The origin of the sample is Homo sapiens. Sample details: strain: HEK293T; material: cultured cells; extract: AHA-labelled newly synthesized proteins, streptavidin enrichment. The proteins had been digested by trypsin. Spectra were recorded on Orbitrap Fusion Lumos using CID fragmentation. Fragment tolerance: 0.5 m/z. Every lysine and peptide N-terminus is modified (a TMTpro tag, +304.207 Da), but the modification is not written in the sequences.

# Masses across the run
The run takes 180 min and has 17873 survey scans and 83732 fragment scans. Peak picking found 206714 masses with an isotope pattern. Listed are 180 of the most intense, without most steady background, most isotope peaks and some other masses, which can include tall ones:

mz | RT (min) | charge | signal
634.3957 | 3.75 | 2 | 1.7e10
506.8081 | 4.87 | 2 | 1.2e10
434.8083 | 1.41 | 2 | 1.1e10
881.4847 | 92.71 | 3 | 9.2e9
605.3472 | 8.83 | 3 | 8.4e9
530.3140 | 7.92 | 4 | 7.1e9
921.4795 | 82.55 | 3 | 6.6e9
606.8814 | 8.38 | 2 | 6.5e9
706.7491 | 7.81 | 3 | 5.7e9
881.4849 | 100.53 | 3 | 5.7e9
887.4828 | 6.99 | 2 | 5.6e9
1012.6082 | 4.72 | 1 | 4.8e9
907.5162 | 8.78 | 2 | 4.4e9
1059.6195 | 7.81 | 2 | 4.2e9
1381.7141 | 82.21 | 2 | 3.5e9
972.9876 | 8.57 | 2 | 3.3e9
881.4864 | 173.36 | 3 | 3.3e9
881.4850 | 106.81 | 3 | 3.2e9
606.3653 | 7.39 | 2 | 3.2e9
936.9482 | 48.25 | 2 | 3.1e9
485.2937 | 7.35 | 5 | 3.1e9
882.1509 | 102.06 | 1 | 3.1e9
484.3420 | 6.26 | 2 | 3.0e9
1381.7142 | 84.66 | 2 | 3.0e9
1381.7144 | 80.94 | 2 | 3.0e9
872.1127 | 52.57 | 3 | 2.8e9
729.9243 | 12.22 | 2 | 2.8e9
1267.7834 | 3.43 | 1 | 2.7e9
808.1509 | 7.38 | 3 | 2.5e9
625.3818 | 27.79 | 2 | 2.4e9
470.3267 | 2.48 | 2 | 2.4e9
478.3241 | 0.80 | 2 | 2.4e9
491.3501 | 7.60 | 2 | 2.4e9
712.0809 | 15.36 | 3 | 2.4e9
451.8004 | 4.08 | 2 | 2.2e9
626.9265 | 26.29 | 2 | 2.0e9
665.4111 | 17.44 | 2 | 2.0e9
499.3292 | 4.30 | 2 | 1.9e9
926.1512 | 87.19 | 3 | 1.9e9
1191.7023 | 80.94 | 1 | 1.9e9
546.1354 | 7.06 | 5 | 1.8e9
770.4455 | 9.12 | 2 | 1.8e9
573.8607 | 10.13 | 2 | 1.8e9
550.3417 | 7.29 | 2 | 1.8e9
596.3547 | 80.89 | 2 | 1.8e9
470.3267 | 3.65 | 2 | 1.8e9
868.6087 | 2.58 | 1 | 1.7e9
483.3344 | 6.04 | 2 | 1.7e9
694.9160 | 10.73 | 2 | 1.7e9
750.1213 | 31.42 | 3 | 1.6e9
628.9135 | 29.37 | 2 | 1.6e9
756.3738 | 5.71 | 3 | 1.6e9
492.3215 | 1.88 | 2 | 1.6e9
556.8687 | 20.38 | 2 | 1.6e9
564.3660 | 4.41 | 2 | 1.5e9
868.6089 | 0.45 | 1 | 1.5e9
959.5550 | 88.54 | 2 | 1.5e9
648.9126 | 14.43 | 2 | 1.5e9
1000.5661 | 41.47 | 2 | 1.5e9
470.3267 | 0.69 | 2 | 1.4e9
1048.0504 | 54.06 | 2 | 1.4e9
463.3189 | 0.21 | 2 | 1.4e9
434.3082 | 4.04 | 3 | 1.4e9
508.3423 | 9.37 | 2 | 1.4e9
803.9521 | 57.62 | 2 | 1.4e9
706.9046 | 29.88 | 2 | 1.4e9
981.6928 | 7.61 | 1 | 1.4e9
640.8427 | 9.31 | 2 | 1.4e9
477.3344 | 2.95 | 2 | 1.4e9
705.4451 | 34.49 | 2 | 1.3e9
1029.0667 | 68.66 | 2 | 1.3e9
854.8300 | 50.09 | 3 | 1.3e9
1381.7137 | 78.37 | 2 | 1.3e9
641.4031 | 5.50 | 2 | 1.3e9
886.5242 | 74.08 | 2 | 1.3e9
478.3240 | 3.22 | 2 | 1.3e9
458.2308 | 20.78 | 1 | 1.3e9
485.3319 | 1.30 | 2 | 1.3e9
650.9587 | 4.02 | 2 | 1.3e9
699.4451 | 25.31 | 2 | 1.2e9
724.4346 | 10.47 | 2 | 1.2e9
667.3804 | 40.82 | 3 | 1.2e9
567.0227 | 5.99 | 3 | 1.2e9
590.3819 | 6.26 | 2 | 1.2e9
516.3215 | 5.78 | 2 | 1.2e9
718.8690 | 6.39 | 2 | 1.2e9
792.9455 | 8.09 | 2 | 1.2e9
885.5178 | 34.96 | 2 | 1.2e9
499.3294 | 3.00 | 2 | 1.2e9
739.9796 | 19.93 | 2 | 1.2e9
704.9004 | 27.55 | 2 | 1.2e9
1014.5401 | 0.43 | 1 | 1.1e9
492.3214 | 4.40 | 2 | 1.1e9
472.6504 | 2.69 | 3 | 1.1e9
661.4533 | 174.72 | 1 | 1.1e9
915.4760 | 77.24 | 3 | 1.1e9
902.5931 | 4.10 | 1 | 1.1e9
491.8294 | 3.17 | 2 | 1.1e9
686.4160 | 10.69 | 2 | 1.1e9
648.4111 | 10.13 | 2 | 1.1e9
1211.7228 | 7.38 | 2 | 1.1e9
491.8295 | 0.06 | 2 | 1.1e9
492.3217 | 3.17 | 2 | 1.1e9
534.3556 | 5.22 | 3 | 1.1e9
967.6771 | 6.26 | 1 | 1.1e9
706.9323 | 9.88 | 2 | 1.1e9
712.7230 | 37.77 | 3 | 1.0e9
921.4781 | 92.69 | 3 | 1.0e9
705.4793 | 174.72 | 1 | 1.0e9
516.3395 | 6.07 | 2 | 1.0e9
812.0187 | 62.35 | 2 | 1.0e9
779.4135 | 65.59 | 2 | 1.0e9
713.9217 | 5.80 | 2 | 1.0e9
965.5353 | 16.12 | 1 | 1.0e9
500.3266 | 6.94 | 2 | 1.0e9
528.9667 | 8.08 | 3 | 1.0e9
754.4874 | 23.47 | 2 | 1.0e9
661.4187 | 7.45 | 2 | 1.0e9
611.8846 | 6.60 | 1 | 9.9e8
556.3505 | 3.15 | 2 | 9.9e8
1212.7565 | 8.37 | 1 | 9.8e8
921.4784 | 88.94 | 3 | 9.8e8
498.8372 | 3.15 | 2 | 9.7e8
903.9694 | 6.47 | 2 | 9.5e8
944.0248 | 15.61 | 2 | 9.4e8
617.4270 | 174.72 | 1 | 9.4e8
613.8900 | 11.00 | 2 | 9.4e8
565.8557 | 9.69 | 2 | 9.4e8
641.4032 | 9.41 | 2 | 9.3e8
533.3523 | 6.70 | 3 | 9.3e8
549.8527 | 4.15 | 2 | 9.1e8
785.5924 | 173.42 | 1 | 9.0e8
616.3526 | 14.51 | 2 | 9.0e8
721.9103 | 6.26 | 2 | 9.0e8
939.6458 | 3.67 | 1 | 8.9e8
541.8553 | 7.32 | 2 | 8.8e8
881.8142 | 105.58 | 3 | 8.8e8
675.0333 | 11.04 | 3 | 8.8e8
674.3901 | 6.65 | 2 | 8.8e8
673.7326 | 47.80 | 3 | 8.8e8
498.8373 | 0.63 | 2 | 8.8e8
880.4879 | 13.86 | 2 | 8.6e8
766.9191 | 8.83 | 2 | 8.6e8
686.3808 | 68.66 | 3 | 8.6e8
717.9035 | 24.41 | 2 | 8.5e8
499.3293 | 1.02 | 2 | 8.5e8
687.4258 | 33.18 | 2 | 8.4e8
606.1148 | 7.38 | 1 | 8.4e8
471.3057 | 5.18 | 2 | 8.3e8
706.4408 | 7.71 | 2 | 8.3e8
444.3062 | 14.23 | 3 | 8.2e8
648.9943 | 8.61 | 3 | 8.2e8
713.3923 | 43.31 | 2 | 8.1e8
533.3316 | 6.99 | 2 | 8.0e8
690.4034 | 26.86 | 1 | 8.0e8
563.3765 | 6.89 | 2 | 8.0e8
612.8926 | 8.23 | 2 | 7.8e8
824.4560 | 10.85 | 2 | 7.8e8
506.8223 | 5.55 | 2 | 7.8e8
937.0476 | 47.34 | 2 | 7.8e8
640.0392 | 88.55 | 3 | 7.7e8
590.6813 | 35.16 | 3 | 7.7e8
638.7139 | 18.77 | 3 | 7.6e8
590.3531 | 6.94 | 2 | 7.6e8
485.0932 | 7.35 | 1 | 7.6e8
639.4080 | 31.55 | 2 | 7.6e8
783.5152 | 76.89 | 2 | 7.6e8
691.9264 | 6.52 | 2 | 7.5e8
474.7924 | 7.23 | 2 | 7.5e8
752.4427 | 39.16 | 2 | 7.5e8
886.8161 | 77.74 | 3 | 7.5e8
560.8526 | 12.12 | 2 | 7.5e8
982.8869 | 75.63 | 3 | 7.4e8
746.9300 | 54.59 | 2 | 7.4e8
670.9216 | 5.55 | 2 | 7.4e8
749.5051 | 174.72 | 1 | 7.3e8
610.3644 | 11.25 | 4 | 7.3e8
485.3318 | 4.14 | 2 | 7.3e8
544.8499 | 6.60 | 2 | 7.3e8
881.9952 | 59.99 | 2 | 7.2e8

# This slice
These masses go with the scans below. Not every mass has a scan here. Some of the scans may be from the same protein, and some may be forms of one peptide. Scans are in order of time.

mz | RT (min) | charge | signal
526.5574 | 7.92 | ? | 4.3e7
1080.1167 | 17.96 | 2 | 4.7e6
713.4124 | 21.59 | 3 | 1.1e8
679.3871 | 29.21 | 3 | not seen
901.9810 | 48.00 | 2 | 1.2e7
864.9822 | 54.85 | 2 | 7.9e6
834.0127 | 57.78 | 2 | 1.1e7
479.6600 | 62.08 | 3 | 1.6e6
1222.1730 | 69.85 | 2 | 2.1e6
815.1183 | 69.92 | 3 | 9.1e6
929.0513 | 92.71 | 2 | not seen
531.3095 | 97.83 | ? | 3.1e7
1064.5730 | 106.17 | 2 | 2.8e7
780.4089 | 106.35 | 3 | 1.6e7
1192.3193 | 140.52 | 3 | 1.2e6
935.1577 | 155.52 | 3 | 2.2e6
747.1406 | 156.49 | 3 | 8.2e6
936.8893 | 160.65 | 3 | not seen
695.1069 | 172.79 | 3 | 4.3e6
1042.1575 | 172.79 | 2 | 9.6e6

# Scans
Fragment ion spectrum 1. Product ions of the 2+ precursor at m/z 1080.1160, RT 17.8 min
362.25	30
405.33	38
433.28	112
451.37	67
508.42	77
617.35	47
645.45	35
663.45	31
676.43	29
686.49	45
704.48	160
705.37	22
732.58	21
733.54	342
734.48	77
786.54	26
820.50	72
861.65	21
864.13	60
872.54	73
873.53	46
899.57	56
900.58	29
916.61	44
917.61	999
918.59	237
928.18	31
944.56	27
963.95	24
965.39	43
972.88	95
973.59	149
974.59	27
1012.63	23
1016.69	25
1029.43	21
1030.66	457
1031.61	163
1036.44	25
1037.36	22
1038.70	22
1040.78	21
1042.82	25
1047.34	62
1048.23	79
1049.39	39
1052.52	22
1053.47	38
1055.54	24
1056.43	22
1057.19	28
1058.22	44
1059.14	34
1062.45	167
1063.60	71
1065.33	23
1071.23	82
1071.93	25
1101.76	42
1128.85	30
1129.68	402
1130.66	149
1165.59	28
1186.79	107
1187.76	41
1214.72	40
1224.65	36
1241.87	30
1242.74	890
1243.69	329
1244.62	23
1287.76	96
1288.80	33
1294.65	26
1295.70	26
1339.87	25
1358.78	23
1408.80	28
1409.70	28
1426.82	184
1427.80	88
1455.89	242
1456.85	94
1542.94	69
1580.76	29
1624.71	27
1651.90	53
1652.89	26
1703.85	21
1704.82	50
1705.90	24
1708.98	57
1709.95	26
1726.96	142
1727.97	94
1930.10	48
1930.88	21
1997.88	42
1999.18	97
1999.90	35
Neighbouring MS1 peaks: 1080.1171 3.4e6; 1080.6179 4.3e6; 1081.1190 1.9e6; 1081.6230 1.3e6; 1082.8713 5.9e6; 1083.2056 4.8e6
What each peak is: 451.37 is y(1) | 508.42 is y(2) | 733.54 is y(4) | 820.50 is y(5) | 917.61 is y(6) | 1030.66 is y(7) | 1129.68 is y(8) | 1186.79 is y(9) | 1287.76 is y(10) | 1358.78 is y(11) | 1455.89 is y(12) | 1542.94 is y(13) | 1726.96 is y(15) | 864.13 is y(15)++ | 362.25 is b(1) | 433.28 is b(2) | 617.35 is b(4) | 704.48 is b(5) | 872.54 is b(7) | 973.59 is b(8) | 1242.74 is b(11) | 1339.87 is b(12) | 1426.82 is b(13) | 1651.90 is b(15) | 686.49 is b(5)-H2O | 1224.65 is b(11)-H2O | 1408.80 is b(13)-H2O | 405.33 is a(2) | 676.43 is a(5) | 1214.72 is a(11) | 1071.23 is p-H2O++ | 705.37 is b(5) 13C | 734.48 is y(4) 13C | 873.53 is b(7) 13C | 918.59 is y(6) 13C | 974.59 is b(8) 13C | 1031.61 is y(7) 13C | 1130.66 is y(8) 13C | 1187.76 is y(9) 13C | 1243.69 is b(11) 13C | 1288.80 is y(10) 13C | 1409.70 is b(13)-H2O 13C | 1427.80 is b(13) 13C | 1456.85 is y(12) 13C | 1652.89 is b(15) 13C | 1727.97 is y(15) 13C
ID: GAPSSPATGVLPSPQGK
Estimated probability: 0.99
Source protein: Nucleoporin NUP188 (NUP188, Q5SRE5)

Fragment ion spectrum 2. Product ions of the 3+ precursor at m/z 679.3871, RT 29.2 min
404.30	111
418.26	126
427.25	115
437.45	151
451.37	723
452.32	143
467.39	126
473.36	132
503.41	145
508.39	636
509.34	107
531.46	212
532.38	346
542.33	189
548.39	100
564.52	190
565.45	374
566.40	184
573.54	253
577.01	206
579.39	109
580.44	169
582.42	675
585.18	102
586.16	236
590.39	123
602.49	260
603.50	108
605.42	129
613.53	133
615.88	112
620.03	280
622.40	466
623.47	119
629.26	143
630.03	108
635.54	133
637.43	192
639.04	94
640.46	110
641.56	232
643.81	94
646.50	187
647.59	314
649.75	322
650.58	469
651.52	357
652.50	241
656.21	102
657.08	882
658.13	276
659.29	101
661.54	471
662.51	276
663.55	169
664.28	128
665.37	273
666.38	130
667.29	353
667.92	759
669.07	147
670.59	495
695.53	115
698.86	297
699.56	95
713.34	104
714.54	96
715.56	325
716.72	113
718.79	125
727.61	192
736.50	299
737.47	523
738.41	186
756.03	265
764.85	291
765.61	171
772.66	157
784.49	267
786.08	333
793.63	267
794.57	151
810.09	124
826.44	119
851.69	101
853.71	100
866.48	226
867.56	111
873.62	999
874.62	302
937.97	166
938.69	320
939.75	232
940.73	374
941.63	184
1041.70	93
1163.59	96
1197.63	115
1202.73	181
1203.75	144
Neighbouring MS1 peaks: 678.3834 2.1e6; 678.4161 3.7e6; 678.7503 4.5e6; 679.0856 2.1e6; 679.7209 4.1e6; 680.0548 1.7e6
What each peak is: 451.37 is y(1) | 508.39 is y(2) | 565.45 is y(3) | 622.40 is y(4) | 737.47 is y(5) | 866.48 is y(6) | 1163.59 is y(9) | 582.42 is y(9)++ | 661.54 is y(11)++ | 404.30 is b(1) | 503.41 is b(2) | 602.49 is b(3) | 715.56 is b(4) | 772.66 is b(5) | 873.62 is b(6) | 1041.70 is b(8) | 586.16 is b(9)++ | 650.58 is b(10)++ | 736.50 is b(12)++ | 793.63 is b(14)++ | 548.39 is y(3)-NH3 | 605.42 is y(4)-NH3 | 452.32 is y(1) 13C | 509.34 is y(2) 13C | 566.40 is y(3) 13C | 603.50 is b(3) 13C | 623.47 is y(4) 13C | 716.72 is b(4) 13C | 738.41 is y(5) 13C | 867.56 is y(6) 13C | 874.62 is b(6) 13C
ID: VVVLGTPAEEDGGGK
Estimated probability: 0.99
Source protein: Xaa-Arg dipeptidase (PM20D2, Q8IYS1)

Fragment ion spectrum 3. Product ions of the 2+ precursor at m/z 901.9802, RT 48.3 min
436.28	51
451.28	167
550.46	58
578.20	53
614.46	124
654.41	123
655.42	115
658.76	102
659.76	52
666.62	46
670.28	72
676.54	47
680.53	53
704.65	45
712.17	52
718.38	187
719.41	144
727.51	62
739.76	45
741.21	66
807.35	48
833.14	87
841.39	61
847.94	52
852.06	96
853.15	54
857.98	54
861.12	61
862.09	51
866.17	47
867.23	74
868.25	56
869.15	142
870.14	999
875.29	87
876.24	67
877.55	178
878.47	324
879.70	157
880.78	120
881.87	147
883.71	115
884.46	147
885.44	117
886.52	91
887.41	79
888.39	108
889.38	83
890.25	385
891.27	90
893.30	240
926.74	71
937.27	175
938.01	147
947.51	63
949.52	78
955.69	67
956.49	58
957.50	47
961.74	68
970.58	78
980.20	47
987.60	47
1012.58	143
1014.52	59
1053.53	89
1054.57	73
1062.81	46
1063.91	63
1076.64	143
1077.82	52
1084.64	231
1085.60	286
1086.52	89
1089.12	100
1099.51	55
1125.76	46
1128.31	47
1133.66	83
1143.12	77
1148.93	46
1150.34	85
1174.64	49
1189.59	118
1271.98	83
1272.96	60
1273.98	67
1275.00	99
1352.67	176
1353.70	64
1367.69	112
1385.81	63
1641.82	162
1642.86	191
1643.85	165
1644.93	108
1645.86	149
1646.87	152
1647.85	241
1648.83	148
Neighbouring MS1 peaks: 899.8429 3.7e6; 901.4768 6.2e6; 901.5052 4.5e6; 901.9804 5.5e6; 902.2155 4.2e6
What each peak is: 451.28 is y(1) | 614.46 is y(2) | 727.51 is y(3) | 970.58 is y(5) | 1133.66 is y(6) | 1367.69 is y(8) | 436.28 is b(1) | 670.28 is b(3) | 947.51 is b(5) | 1076.64 is b(6) | 1189.59 is b(7) | 1352.67 is b(8) | 893.30 is p-H2O++ | 1077.82 is b(6) 13C | 1353.70 is b(8) 13C
ID: MSFYNELYK
Estimated probability: 0.90
Source protein: Nucleoporin NUP188 (NUP188, Q5SRE5)

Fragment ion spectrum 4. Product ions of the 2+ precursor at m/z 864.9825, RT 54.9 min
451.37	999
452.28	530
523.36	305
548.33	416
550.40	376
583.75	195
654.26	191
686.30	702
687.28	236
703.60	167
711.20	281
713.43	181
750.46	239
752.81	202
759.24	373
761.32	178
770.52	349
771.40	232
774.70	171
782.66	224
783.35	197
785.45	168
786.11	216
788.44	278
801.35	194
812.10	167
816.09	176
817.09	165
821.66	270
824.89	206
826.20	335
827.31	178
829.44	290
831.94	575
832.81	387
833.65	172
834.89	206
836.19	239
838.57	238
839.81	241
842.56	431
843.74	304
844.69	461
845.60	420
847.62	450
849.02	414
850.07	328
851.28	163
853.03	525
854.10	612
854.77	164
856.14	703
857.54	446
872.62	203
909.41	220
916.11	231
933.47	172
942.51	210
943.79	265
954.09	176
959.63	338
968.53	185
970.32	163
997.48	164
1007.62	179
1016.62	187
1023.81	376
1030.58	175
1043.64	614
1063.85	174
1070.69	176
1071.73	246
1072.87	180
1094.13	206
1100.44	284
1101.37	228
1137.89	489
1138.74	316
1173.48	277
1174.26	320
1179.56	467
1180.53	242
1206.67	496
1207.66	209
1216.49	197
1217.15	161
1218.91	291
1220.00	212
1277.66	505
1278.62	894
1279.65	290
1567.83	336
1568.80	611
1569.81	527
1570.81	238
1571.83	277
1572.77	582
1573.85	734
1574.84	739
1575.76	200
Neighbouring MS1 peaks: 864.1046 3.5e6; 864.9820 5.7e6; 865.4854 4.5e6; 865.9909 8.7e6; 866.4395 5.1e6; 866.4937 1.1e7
What each peak is: 451.37 is y(1) | 550.40 is y(2) | 713.43 is y(3) | 770.52 is y(4) | 857.54 is y(5) | 1043.64 is y(6) | 1206.67 is y(7) | 1277.66 is y(8) | 523.36 is b(2) | 686.30 is b(3) | 959.63 is b(5) | 1016.62 is b(6) | 1179.56 is b(7) | 1278.62 is b(8) | 856.14 is p-H2O++ | 687.28 is b(3) 13C | 1180.53 is b(7) 13C | 1207.66 is y(7) 13C | 1279.65 is b(8) 13C
ID: FAYWSGYVK
Estimated probability: 0.99
Source protein: Nucleoporin NUP188 (NUP188, Q5SRE5)

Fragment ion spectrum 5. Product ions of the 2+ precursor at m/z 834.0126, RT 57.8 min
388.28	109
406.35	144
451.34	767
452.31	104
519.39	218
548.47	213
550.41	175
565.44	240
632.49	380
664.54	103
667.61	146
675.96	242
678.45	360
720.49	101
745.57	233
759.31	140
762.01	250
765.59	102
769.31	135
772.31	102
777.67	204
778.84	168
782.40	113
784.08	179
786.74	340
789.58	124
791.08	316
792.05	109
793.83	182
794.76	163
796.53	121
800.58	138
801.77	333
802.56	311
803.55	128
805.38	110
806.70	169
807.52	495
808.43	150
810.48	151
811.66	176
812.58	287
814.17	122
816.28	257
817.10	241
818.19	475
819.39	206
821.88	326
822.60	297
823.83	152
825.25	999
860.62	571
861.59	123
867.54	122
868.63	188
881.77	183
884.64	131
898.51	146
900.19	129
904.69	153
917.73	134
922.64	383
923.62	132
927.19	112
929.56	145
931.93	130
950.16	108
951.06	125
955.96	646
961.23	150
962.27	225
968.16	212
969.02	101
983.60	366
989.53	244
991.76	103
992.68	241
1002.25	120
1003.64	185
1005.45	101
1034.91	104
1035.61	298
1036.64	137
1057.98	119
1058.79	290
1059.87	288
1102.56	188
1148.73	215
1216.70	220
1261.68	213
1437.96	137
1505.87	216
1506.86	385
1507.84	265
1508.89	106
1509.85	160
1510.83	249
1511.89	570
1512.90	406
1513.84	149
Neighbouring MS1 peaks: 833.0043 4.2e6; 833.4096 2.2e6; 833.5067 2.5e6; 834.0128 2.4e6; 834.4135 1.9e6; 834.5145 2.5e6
What each peak is: 451.34 is y(1) | 565.44 is y(2) | 678.45 is y(3) | 807.52 is y(4) | 922.64 is y(5) | 1035.61 is y(6) | 1148.73 is y(7) | 1261.68 is y(8) | 406.35 is b(1) | 519.39 is b(2) | 632.49 is b(3) | 745.57 is b(4) | 860.62 is b(5) | 989.53 is b(6) | 1216.70 is b(8) | 825.25 is p-H2O++ | 452.31 is y(1) 13C | 808.43 is y(4) 13C | 861.59 is b(5) 13C | 923.62 is y(5) 13C | 1036.64 is y(6) 13C
ID: TLLIDELNK
Estimated probability: 0.99
Source protein: Anillin (ANLN, Q9NQW6)

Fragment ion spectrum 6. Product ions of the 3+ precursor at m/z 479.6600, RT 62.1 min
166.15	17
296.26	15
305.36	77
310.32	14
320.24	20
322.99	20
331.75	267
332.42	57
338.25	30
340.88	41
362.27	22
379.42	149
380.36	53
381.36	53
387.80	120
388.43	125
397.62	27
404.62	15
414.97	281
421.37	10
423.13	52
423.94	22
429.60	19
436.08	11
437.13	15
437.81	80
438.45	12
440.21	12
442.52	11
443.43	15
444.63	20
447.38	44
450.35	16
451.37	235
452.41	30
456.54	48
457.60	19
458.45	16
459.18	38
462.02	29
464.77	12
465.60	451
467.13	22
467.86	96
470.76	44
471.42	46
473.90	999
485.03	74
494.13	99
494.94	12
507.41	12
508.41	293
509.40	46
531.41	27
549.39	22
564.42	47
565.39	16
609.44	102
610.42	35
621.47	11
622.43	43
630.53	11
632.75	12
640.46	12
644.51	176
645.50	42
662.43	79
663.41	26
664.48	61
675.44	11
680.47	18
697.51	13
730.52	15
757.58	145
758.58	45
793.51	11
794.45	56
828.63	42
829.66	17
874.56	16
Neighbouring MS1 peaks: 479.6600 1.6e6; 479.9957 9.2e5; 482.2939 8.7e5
What each peak is: 451.37 is y(1) | 508.41 is y(2) | 609.44 is y(3) | 340.88 is y(4)++ | 531.41 is b(2) | 644.51 is b(3) | 757.58 is b(4) | 379.42 is b(4)++ | 828.63 is b(5) | 414.97 is b(5)++ | 465.60 is b(6)++ | 494.13 is b(7)++ | 662.43 is y(4)-H2O | 331.75 is y(4)-H2O++ | 388.43 is y(5)-H2O++ | 473.90 is p-H2O+++ | 452.41 is y(1) 13C | 509.40 is y(2) 13C | 610.42 is y(3) 13C | 645.50 is b(3) 13C | 758.58 is b(4) 13C | 829.66 is b(5) 13C
ID: LLLIATGK
Estimated probability: 0.99
Source protein: Anillin (ANLN, Q9NQW6)

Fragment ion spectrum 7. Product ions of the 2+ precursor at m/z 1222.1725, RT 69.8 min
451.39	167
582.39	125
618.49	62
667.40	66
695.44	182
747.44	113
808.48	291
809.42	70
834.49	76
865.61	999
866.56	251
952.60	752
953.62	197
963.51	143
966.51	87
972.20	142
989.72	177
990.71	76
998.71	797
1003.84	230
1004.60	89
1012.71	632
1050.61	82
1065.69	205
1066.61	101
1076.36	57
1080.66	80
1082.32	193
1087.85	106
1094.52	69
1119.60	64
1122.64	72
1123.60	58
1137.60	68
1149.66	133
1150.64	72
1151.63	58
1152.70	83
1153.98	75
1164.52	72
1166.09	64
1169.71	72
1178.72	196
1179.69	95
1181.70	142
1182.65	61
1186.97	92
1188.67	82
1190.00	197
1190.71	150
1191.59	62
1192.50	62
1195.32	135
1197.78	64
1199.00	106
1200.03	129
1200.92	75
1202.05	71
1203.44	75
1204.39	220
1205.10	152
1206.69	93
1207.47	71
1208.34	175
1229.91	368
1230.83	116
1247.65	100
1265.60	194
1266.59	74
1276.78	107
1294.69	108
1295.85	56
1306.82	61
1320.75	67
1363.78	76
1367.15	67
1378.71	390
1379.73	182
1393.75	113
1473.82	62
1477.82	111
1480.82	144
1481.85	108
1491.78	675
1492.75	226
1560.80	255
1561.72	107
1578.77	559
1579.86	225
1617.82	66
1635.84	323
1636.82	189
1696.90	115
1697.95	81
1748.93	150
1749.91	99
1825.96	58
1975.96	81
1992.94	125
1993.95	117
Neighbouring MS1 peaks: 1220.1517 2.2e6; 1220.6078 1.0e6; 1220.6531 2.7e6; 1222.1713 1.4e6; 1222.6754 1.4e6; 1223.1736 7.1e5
What each peak is: 865.61 is y(8) | 952.60 is y(9) | 1065.69 is y(10) | 1178.72 is y(11) | 1306.82 is y(12) | 1393.75 is y(13) | 1480.82 is y(14) | 1696.90 is y(16) | 1825.96 is y(17) | 618.49 is b(3) | 747.44 is b(4) | 834.49 is b(5) | 963.51 is b(6) | 1050.61 is b(7) | 1137.60 is b(8) | 1265.60 is b(9) | 1378.71 is b(10) | 1491.78 is b(11) | 1578.77 is b(12) | 1119.60 is b(8)-H2O | 1247.65 is b(9)-H2O | 1473.82 is b(11)-H2O | 1560.80 is b(12)-H2O | 866.56 is y(8) 13C | 953.62 is y(9) 13C | 1066.61 is y(10) 13C | 1179.69 is y(11) 13C | 1266.59 is b(9) 13C | 1379.73 is b(10) 13C | 1481.85 is y(14) 13C | 1492.75 is b(11) 13C | 1561.72 is b(12)-H2O 13C | 1579.86 is b(12) 13C | 1697.95 is y(16) 13C
ID: ALEESESSQLISPPLAQAIR
Estimated probability: 0.99
Source protein: Lamina-associated polypeptide 2, isoform alpha (TMPO, P42166)

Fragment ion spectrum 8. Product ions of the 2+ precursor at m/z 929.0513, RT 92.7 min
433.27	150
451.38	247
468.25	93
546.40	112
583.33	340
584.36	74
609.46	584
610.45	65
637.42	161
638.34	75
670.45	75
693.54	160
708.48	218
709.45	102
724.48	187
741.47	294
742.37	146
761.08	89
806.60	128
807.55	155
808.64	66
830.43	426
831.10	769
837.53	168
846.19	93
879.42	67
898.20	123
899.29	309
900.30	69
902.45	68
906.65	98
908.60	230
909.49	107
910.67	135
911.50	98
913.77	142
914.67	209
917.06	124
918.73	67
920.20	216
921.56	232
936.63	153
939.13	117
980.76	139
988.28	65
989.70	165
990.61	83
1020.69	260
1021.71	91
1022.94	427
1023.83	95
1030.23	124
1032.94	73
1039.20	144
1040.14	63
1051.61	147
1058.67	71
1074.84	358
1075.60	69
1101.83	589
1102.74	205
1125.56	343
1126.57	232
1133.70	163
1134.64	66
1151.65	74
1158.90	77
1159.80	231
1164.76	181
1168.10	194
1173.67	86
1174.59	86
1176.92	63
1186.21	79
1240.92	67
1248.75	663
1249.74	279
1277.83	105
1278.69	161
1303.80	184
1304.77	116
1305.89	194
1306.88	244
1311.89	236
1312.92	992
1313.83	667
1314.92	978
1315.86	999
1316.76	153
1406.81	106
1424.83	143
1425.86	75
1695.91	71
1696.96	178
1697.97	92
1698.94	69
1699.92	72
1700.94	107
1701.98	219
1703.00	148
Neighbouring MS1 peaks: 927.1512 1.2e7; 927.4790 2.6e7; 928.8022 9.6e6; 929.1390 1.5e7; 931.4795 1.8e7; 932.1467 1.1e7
What each peak is: 451.38 is y(1) | 609.46 is y(3) | 724.48 is y(4) | 837.53 is y(5) | 936.63 is y(6) | 1051.61 is y(7) | 1164.76 is y(8) | 583.33 is y(8)++ | 1311.89 is y(9) | 1424.83 is y(10) | 433.27 is b(1) | 546.40 is b(2) | 693.54 is b(3) | 806.60 is b(4) | 921.56 is b(5) | 1020.69 is b(6) | 1133.70 is b(7) | 1248.75 is b(8) | 1305.89 is b(9) | 1406.81 is b(10) | 918.73 is y(6)-H2O | 1277.83 is a(9) | 920.20 is p-H2O++ | 610.45 is y(3) 13C | 1021.71 is b(6) 13C | 1134.64 is b(7) 13C | 1249.74 is b(8) 13C | 1425.86 is y(10) 13C
ID: QLFLDVLDGTK
Estimated probability: 0.99
Source protein: Nucleoporin NUP188 (NUP188, Q5SRE5)

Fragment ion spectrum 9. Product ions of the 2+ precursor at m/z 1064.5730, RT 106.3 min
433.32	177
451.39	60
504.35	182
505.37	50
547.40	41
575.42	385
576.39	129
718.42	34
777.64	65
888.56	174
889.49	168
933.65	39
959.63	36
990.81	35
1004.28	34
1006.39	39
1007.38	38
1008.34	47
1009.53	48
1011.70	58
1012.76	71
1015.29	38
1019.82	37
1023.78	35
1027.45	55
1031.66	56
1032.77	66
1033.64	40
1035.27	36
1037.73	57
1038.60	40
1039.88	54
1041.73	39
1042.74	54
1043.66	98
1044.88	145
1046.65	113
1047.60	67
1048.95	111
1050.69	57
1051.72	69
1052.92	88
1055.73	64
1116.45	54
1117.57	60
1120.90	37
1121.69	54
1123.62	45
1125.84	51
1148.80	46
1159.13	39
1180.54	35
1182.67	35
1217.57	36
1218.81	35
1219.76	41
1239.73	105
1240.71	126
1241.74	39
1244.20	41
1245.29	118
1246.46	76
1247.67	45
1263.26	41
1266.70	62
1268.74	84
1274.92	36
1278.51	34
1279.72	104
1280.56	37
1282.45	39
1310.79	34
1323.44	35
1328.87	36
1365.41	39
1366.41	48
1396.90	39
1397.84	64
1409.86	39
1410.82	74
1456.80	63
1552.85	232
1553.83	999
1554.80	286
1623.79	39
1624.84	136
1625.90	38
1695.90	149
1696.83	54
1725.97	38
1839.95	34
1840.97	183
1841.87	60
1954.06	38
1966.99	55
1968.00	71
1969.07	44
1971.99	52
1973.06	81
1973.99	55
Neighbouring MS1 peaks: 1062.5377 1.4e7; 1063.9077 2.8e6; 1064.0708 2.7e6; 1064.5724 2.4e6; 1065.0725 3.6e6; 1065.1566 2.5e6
What each peak is: no assignments
ID: none found

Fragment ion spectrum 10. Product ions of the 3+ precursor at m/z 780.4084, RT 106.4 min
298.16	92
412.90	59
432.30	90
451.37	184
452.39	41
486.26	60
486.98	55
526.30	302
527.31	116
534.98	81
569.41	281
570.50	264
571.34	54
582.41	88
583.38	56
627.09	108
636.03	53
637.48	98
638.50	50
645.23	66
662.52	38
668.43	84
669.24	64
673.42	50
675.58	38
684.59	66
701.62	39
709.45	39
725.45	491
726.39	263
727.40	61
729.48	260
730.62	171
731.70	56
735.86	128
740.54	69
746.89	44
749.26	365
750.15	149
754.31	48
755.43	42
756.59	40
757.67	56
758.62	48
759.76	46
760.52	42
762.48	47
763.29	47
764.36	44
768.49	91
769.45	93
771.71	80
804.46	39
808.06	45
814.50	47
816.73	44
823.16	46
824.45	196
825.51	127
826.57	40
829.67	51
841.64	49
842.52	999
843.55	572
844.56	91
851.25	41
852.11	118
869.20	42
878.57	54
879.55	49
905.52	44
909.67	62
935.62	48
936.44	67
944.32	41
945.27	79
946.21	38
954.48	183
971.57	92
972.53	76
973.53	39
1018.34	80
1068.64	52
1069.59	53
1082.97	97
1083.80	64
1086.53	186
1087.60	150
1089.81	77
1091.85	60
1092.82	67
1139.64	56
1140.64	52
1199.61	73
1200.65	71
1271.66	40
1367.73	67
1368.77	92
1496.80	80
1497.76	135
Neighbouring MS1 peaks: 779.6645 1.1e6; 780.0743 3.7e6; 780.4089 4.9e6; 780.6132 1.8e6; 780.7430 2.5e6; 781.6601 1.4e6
What each peak is: 432.30 is y(3) | 569.41 is y(4) | 668.43 is y(5) | 725.45 is y(6) | 824.45 is y(7) | 971.57 is y(8) | 1086.53 is y(9) | 1199.61 is y(10) | 636.03 is y(11)++ | 1496.80 is y(13) | 749.26 is y(13)++ | 1069.59 is b(6) | 1368.77 is b(9) | 808.06 is b(11)++ | 1082.97 is b(16)++ | 534.98 is y(9)-H2O++ | 1497.76 is b(10)-H2O | 954.48 is b(14)++ or y(8)-NH3 | 726.39 is y(6) 13C | 1087.60 is y(9) 13C
ID: YN[+0.9840]FLPEALDFVGVHQER
Estimated probability: 0.50
Competing matches: YNFLPEALDFVGVHQER as its M+1 isotope - 0.40
The 1 Da shift has two readings: isotope or deamidation.
Source protein: Nucleoporin NUP188 (NUP188, Q5SRE5)

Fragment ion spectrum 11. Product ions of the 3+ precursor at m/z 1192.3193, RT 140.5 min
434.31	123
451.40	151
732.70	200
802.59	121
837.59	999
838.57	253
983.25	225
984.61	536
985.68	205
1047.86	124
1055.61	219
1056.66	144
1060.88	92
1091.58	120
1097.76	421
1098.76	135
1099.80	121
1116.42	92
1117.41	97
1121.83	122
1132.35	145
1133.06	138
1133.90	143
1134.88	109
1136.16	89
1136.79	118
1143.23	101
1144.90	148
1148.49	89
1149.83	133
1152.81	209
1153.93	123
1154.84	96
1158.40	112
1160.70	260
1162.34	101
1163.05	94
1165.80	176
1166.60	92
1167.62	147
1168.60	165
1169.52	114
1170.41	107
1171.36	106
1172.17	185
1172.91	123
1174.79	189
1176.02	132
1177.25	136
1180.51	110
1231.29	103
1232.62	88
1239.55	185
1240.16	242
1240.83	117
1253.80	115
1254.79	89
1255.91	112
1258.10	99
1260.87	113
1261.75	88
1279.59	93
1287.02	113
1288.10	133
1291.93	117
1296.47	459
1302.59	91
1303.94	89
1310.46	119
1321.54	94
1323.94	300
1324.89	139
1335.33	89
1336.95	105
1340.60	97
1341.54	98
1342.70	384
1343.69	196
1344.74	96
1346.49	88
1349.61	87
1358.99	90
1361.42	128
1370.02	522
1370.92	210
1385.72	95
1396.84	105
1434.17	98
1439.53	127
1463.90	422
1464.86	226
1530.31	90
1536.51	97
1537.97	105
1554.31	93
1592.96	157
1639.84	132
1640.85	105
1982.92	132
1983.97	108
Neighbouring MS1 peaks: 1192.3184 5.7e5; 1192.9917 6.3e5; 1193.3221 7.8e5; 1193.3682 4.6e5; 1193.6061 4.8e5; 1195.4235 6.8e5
What each peak is: 451.40 is y(1) | 837.59 is y(5) | 984.61 is y(6) | 1097.76 is y(7) | 1253.80 is y(9) | 1463.90 is y(11) | 732.70 is y(11)++ | 1592.96 is y(12) | 1117.41 is y(18)++ | 1260.87 is y(21)++ | 1310.46 is y(22)++ | 1358.99 is y(23)++ | 434.31 is b(1) | 802.59 is b(5) | 1055.61 is b(8) | 1342.70 is b(11) | 1639.84 is b(14) | 1296.47 is b(23)++ | 1370.02 is b(24)++ | 1152.81 is b(20)-H2O++ | 838.57 is y(5) 13C | 985.68 is y(6) 13C | 1098.76 is y(7) 13C | 1254.79 is y(9) 13C | 1343.69 is b(11) 13C | 1464.86 is y(11) 13C | 1640.85 is b(14) 13C
ID: EPEAAGPVGTEPTVETLEPLGVLFPSTTK
Estimated probability: 0.99
Source protein: DNA-directed RNA polymerase I subunit RPA34 (POLR1G, O15446)

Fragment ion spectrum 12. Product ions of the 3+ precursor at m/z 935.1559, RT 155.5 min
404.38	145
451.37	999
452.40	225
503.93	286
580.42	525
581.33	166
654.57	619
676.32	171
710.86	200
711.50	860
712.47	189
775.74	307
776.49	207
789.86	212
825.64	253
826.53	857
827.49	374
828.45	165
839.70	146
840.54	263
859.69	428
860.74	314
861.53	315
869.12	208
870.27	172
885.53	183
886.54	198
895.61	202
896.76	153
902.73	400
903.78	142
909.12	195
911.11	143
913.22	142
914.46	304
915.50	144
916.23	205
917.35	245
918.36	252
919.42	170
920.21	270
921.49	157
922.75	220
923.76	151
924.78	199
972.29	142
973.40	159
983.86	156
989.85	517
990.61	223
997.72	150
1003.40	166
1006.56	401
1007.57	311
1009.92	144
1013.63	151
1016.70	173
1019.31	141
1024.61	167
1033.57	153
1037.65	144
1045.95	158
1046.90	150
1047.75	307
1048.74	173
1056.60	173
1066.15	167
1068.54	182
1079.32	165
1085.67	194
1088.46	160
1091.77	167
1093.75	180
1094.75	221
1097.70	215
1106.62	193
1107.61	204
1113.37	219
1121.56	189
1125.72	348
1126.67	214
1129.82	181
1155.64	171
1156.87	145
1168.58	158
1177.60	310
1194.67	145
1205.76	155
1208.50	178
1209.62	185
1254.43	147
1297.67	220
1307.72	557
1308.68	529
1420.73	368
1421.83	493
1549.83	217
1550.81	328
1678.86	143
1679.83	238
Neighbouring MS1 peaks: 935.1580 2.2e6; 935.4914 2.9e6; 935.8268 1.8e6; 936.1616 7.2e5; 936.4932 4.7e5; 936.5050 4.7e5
What each peak is: 451.37 is y(1) | 580.42 is y(2) | 711.50 is y(3) | 826.53 is y(4) | 1068.54 is y(6) | 1125.72 is y(7) | 404.38 is b(1) | 1006.56 is b(6) | 1093.75 is b(7) | 1307.72 is b(9) | 654.57 is b(9)++ | 1420.73 is b(10) | 710.86 is b(10)++ | 1549.83 is b(11) | 775.74 is b(11)++ | 1678.86 is b(12) | 989.85 is b(15)++ | 1107.61 is y(7)-H2O | 859.69 is b(13)-H2O++ or b(5) | 452.40 is y(1) 13C | 581.33 is y(2) 13C | 712.47 is y(3) 13C | 827.49 is y(4) 13C | 1007.57 is b(6) 13C | 1126.67 is y(7) 13C | 1308.68 is b(9) 13C
ID: VINDLFSDVLEEGELDMEK
Estimated probability: 0.99
Source protein: Anillin (ANLN, Q9NQW6)

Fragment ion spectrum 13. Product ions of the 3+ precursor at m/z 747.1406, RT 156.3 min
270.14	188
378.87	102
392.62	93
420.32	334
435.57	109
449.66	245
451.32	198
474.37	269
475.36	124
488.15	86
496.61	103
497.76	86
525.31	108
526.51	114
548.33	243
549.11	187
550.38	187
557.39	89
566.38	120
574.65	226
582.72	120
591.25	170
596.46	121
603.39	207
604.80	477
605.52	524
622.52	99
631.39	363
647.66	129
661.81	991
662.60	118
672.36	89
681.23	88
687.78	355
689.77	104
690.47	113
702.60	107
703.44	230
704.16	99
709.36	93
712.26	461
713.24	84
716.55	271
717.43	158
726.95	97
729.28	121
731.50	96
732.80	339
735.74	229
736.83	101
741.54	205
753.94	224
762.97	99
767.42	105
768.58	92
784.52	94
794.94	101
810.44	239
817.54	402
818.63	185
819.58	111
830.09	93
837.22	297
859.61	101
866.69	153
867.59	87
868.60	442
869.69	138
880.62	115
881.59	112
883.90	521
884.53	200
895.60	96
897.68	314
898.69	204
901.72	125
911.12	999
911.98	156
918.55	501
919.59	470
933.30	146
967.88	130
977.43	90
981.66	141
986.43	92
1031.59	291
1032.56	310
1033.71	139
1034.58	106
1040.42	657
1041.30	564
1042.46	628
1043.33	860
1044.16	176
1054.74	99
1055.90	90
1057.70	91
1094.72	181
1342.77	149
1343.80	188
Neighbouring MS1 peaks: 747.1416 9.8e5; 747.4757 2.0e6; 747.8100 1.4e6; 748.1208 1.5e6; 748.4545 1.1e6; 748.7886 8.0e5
What each peak is: 474.37 is y(4) | 603.39 is y(5) | 716.55 is y(6) | 817.54 is y(7) | 918.55 is y(8) | 1031.59 is y(9) | 1342.77 is y(12) | 784.52 is b(4) | 897.68 is b(5) | 604.80 is b(8)++ | 661.81 is b(9)++ | 712.26 is b(10)++ | 883.90 is b(13)++ | 933.30 is b(14)++ | 557.39 is b(2)-NH3 | 880.62 is b(5)-NH3 | 741.54 is p-H2O+++ | 717.43 is y(6) 13C | 818.63 is y(7) 13C | 898.69 is b(5) 13C
ID: RLPILPTLLTTLEVSLR
Estimated probability: 0.99
Source protein: Nucleoporin NUP188 (NUP188, Q5SRE5)

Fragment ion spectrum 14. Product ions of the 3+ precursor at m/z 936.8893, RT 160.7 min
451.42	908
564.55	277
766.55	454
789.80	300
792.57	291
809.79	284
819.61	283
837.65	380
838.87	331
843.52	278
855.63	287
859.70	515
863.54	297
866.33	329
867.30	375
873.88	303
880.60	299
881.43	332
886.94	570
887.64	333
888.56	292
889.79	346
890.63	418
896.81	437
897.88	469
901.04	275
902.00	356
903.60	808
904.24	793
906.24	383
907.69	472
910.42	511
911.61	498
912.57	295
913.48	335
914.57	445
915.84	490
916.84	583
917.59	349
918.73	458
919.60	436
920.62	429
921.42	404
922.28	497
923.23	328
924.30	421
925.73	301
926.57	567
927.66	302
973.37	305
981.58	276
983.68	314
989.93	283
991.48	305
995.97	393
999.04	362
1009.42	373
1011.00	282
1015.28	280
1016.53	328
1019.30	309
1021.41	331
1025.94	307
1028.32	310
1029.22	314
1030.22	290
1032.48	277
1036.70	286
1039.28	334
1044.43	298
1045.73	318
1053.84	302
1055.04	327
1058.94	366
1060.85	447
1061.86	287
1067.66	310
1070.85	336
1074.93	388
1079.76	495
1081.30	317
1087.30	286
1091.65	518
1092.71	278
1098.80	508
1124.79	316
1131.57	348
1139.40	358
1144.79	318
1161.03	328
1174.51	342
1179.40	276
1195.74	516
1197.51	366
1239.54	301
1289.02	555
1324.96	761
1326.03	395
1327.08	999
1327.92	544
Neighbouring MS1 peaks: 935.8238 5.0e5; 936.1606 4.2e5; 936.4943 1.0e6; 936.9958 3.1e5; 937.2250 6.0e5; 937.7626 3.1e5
What each peak is: 926.57 is y(8) | 809.79 is y(11)++ | 859.70 is y(12)++ | 1009.42 is y(15)++ | 1161.03 is y(18)++ | 792.57 is b(5) | 863.54 is b(6) | 1091.65 is b(8) | 1055.04 is b(14)++ | 981.58 is b(13)-H2O++ | 927.66 is y(8) 13C | 1092.71 is b(8) 13C
ID: ALAMTALDVIFKPELLEGIR
Estimated probability: 0.90
Source protein: Xaa-Arg dipeptidase (PM20D2, Q8IYS1)

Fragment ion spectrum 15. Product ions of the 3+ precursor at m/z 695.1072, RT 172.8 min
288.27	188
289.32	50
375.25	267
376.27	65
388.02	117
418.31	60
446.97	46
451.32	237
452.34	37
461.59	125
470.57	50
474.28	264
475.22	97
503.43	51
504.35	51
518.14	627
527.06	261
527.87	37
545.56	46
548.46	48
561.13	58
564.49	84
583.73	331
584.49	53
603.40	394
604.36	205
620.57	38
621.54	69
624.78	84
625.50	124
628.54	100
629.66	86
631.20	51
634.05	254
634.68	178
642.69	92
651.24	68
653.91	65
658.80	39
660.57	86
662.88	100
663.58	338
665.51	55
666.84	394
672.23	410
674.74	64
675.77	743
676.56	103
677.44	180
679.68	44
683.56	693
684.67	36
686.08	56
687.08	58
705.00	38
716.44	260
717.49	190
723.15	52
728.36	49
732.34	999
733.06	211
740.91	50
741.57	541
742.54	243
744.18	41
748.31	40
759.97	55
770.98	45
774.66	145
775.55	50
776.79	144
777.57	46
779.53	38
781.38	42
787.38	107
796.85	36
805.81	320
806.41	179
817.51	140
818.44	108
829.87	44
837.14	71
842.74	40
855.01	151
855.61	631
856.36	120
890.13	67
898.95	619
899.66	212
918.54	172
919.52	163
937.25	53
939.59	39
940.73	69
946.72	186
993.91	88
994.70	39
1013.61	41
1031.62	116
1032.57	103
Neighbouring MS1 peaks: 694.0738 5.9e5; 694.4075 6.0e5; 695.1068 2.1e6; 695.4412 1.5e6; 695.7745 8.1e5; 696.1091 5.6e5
Compared with scan 13, this peptide measures about 156.10 Da lighter. Shared peaks include scan 13's y(4), y(5), y(6), y(7), y(8) and y(9). Shifted by that mass, divided by the ion's charge: scan 13's b(4) to 628.54 (b(3) here), b(5) to 741.57 (b(4) here), b(9)++ to 583.73 (b(8)++ here), b(10)++ to 634.05 (b(9)++ here), b(13)++ to 805.81 (b(12)++ here).
What each peak is: 288.27 is y(2) | 375.25 is y(3) | 474.28 is y(4) | 603.40 is y(5) | 716.44 is y(6) | 817.51 is y(7) | 918.54 is y(8) | 1031.62 is y(9) | 672.23 is y(12)++ | 418.31 is b(1) | 628.54 is b(3) | 741.57 is b(4) | 939.59 is b(6) | 583.73 is b(8)++ | 634.05 is b(9)++ | 805.81 is b(12)++ | 855.01 is b(13)++ | 898.95 is b(14)++ | 376.27 is y(3) 13C | 475.22 is y(4) 13C | 604.36 is y(5) 13C | 742.54 is b(4) 13C
ID: LPILPTLLTTLEVSLR
Estimated probability: 0.99
Source protein: Nucleoporin NUP188 (NUP188, Q5SRE5)

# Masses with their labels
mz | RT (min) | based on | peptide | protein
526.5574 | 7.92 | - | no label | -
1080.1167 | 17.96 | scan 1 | GAPSSPATGVLPSPQGK | NUP188
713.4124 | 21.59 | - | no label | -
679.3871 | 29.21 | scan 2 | VVVLGTPAEEDGGGK | PM20D2
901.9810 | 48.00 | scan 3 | MSFYNELYK | NUP188
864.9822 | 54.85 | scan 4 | FAYWSGYVK | NUP188
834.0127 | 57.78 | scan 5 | TLLIDELNK | ANLN
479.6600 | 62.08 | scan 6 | LLLIATGK | ANLN
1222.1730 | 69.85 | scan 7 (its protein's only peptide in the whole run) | ALEESESSQLISPPLAQAIR | TMPO (rests on one peptide)
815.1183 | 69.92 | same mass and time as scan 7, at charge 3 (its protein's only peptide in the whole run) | ALEESESSQLISPPLAQAIR | TMPO (rests on one peptide)
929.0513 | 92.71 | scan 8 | QLFLDVLDGTK | NUP188
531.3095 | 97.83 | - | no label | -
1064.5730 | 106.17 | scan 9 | no label | -
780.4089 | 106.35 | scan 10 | YN[+0.9840]FLPEALDFVGVHQER (uncertain) | NUP188
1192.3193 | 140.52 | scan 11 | EPEAAGPVGTEPTVETLEPLGVLFPSTTK | POLR1G
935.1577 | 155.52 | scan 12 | VINDLFSDVLEEGELDMEK | ANLN
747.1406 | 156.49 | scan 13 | RLPILPTLLTTLEVSLR | NUP188
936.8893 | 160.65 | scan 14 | ALAMTALDVIFKPELLEGIR | PM20D2
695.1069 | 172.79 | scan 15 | LPILPTLLTTLEVSLR | NUP188
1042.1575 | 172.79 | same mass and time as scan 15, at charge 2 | LPILPTLLTTLEVSLR | NUP188

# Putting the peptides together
- Scans 1, 3, 4, 8, 10, 13 and 15: 7 peptides of Nucleoporin NUP188 (NUP188, Q5SRE5). These scans cover residues 471-479, 1072-1080, 1131-1141, 1309-1325, 1413-1429 and 1705-1721 of its 1749 residues.
- Scans 2 and 14: 2 peptides of Xaa-Arg dipeptidase (PM20D2, Q8IYS1). These scans cover residues 156-170 and 400-419 of its 436 residues.
- Scans 5, 6 and 12: 3 peptides of Anillin (ANLN, Q9NQW6). These scans cover residues 564-582, 762-769 and 771-779 of its 1124 residues.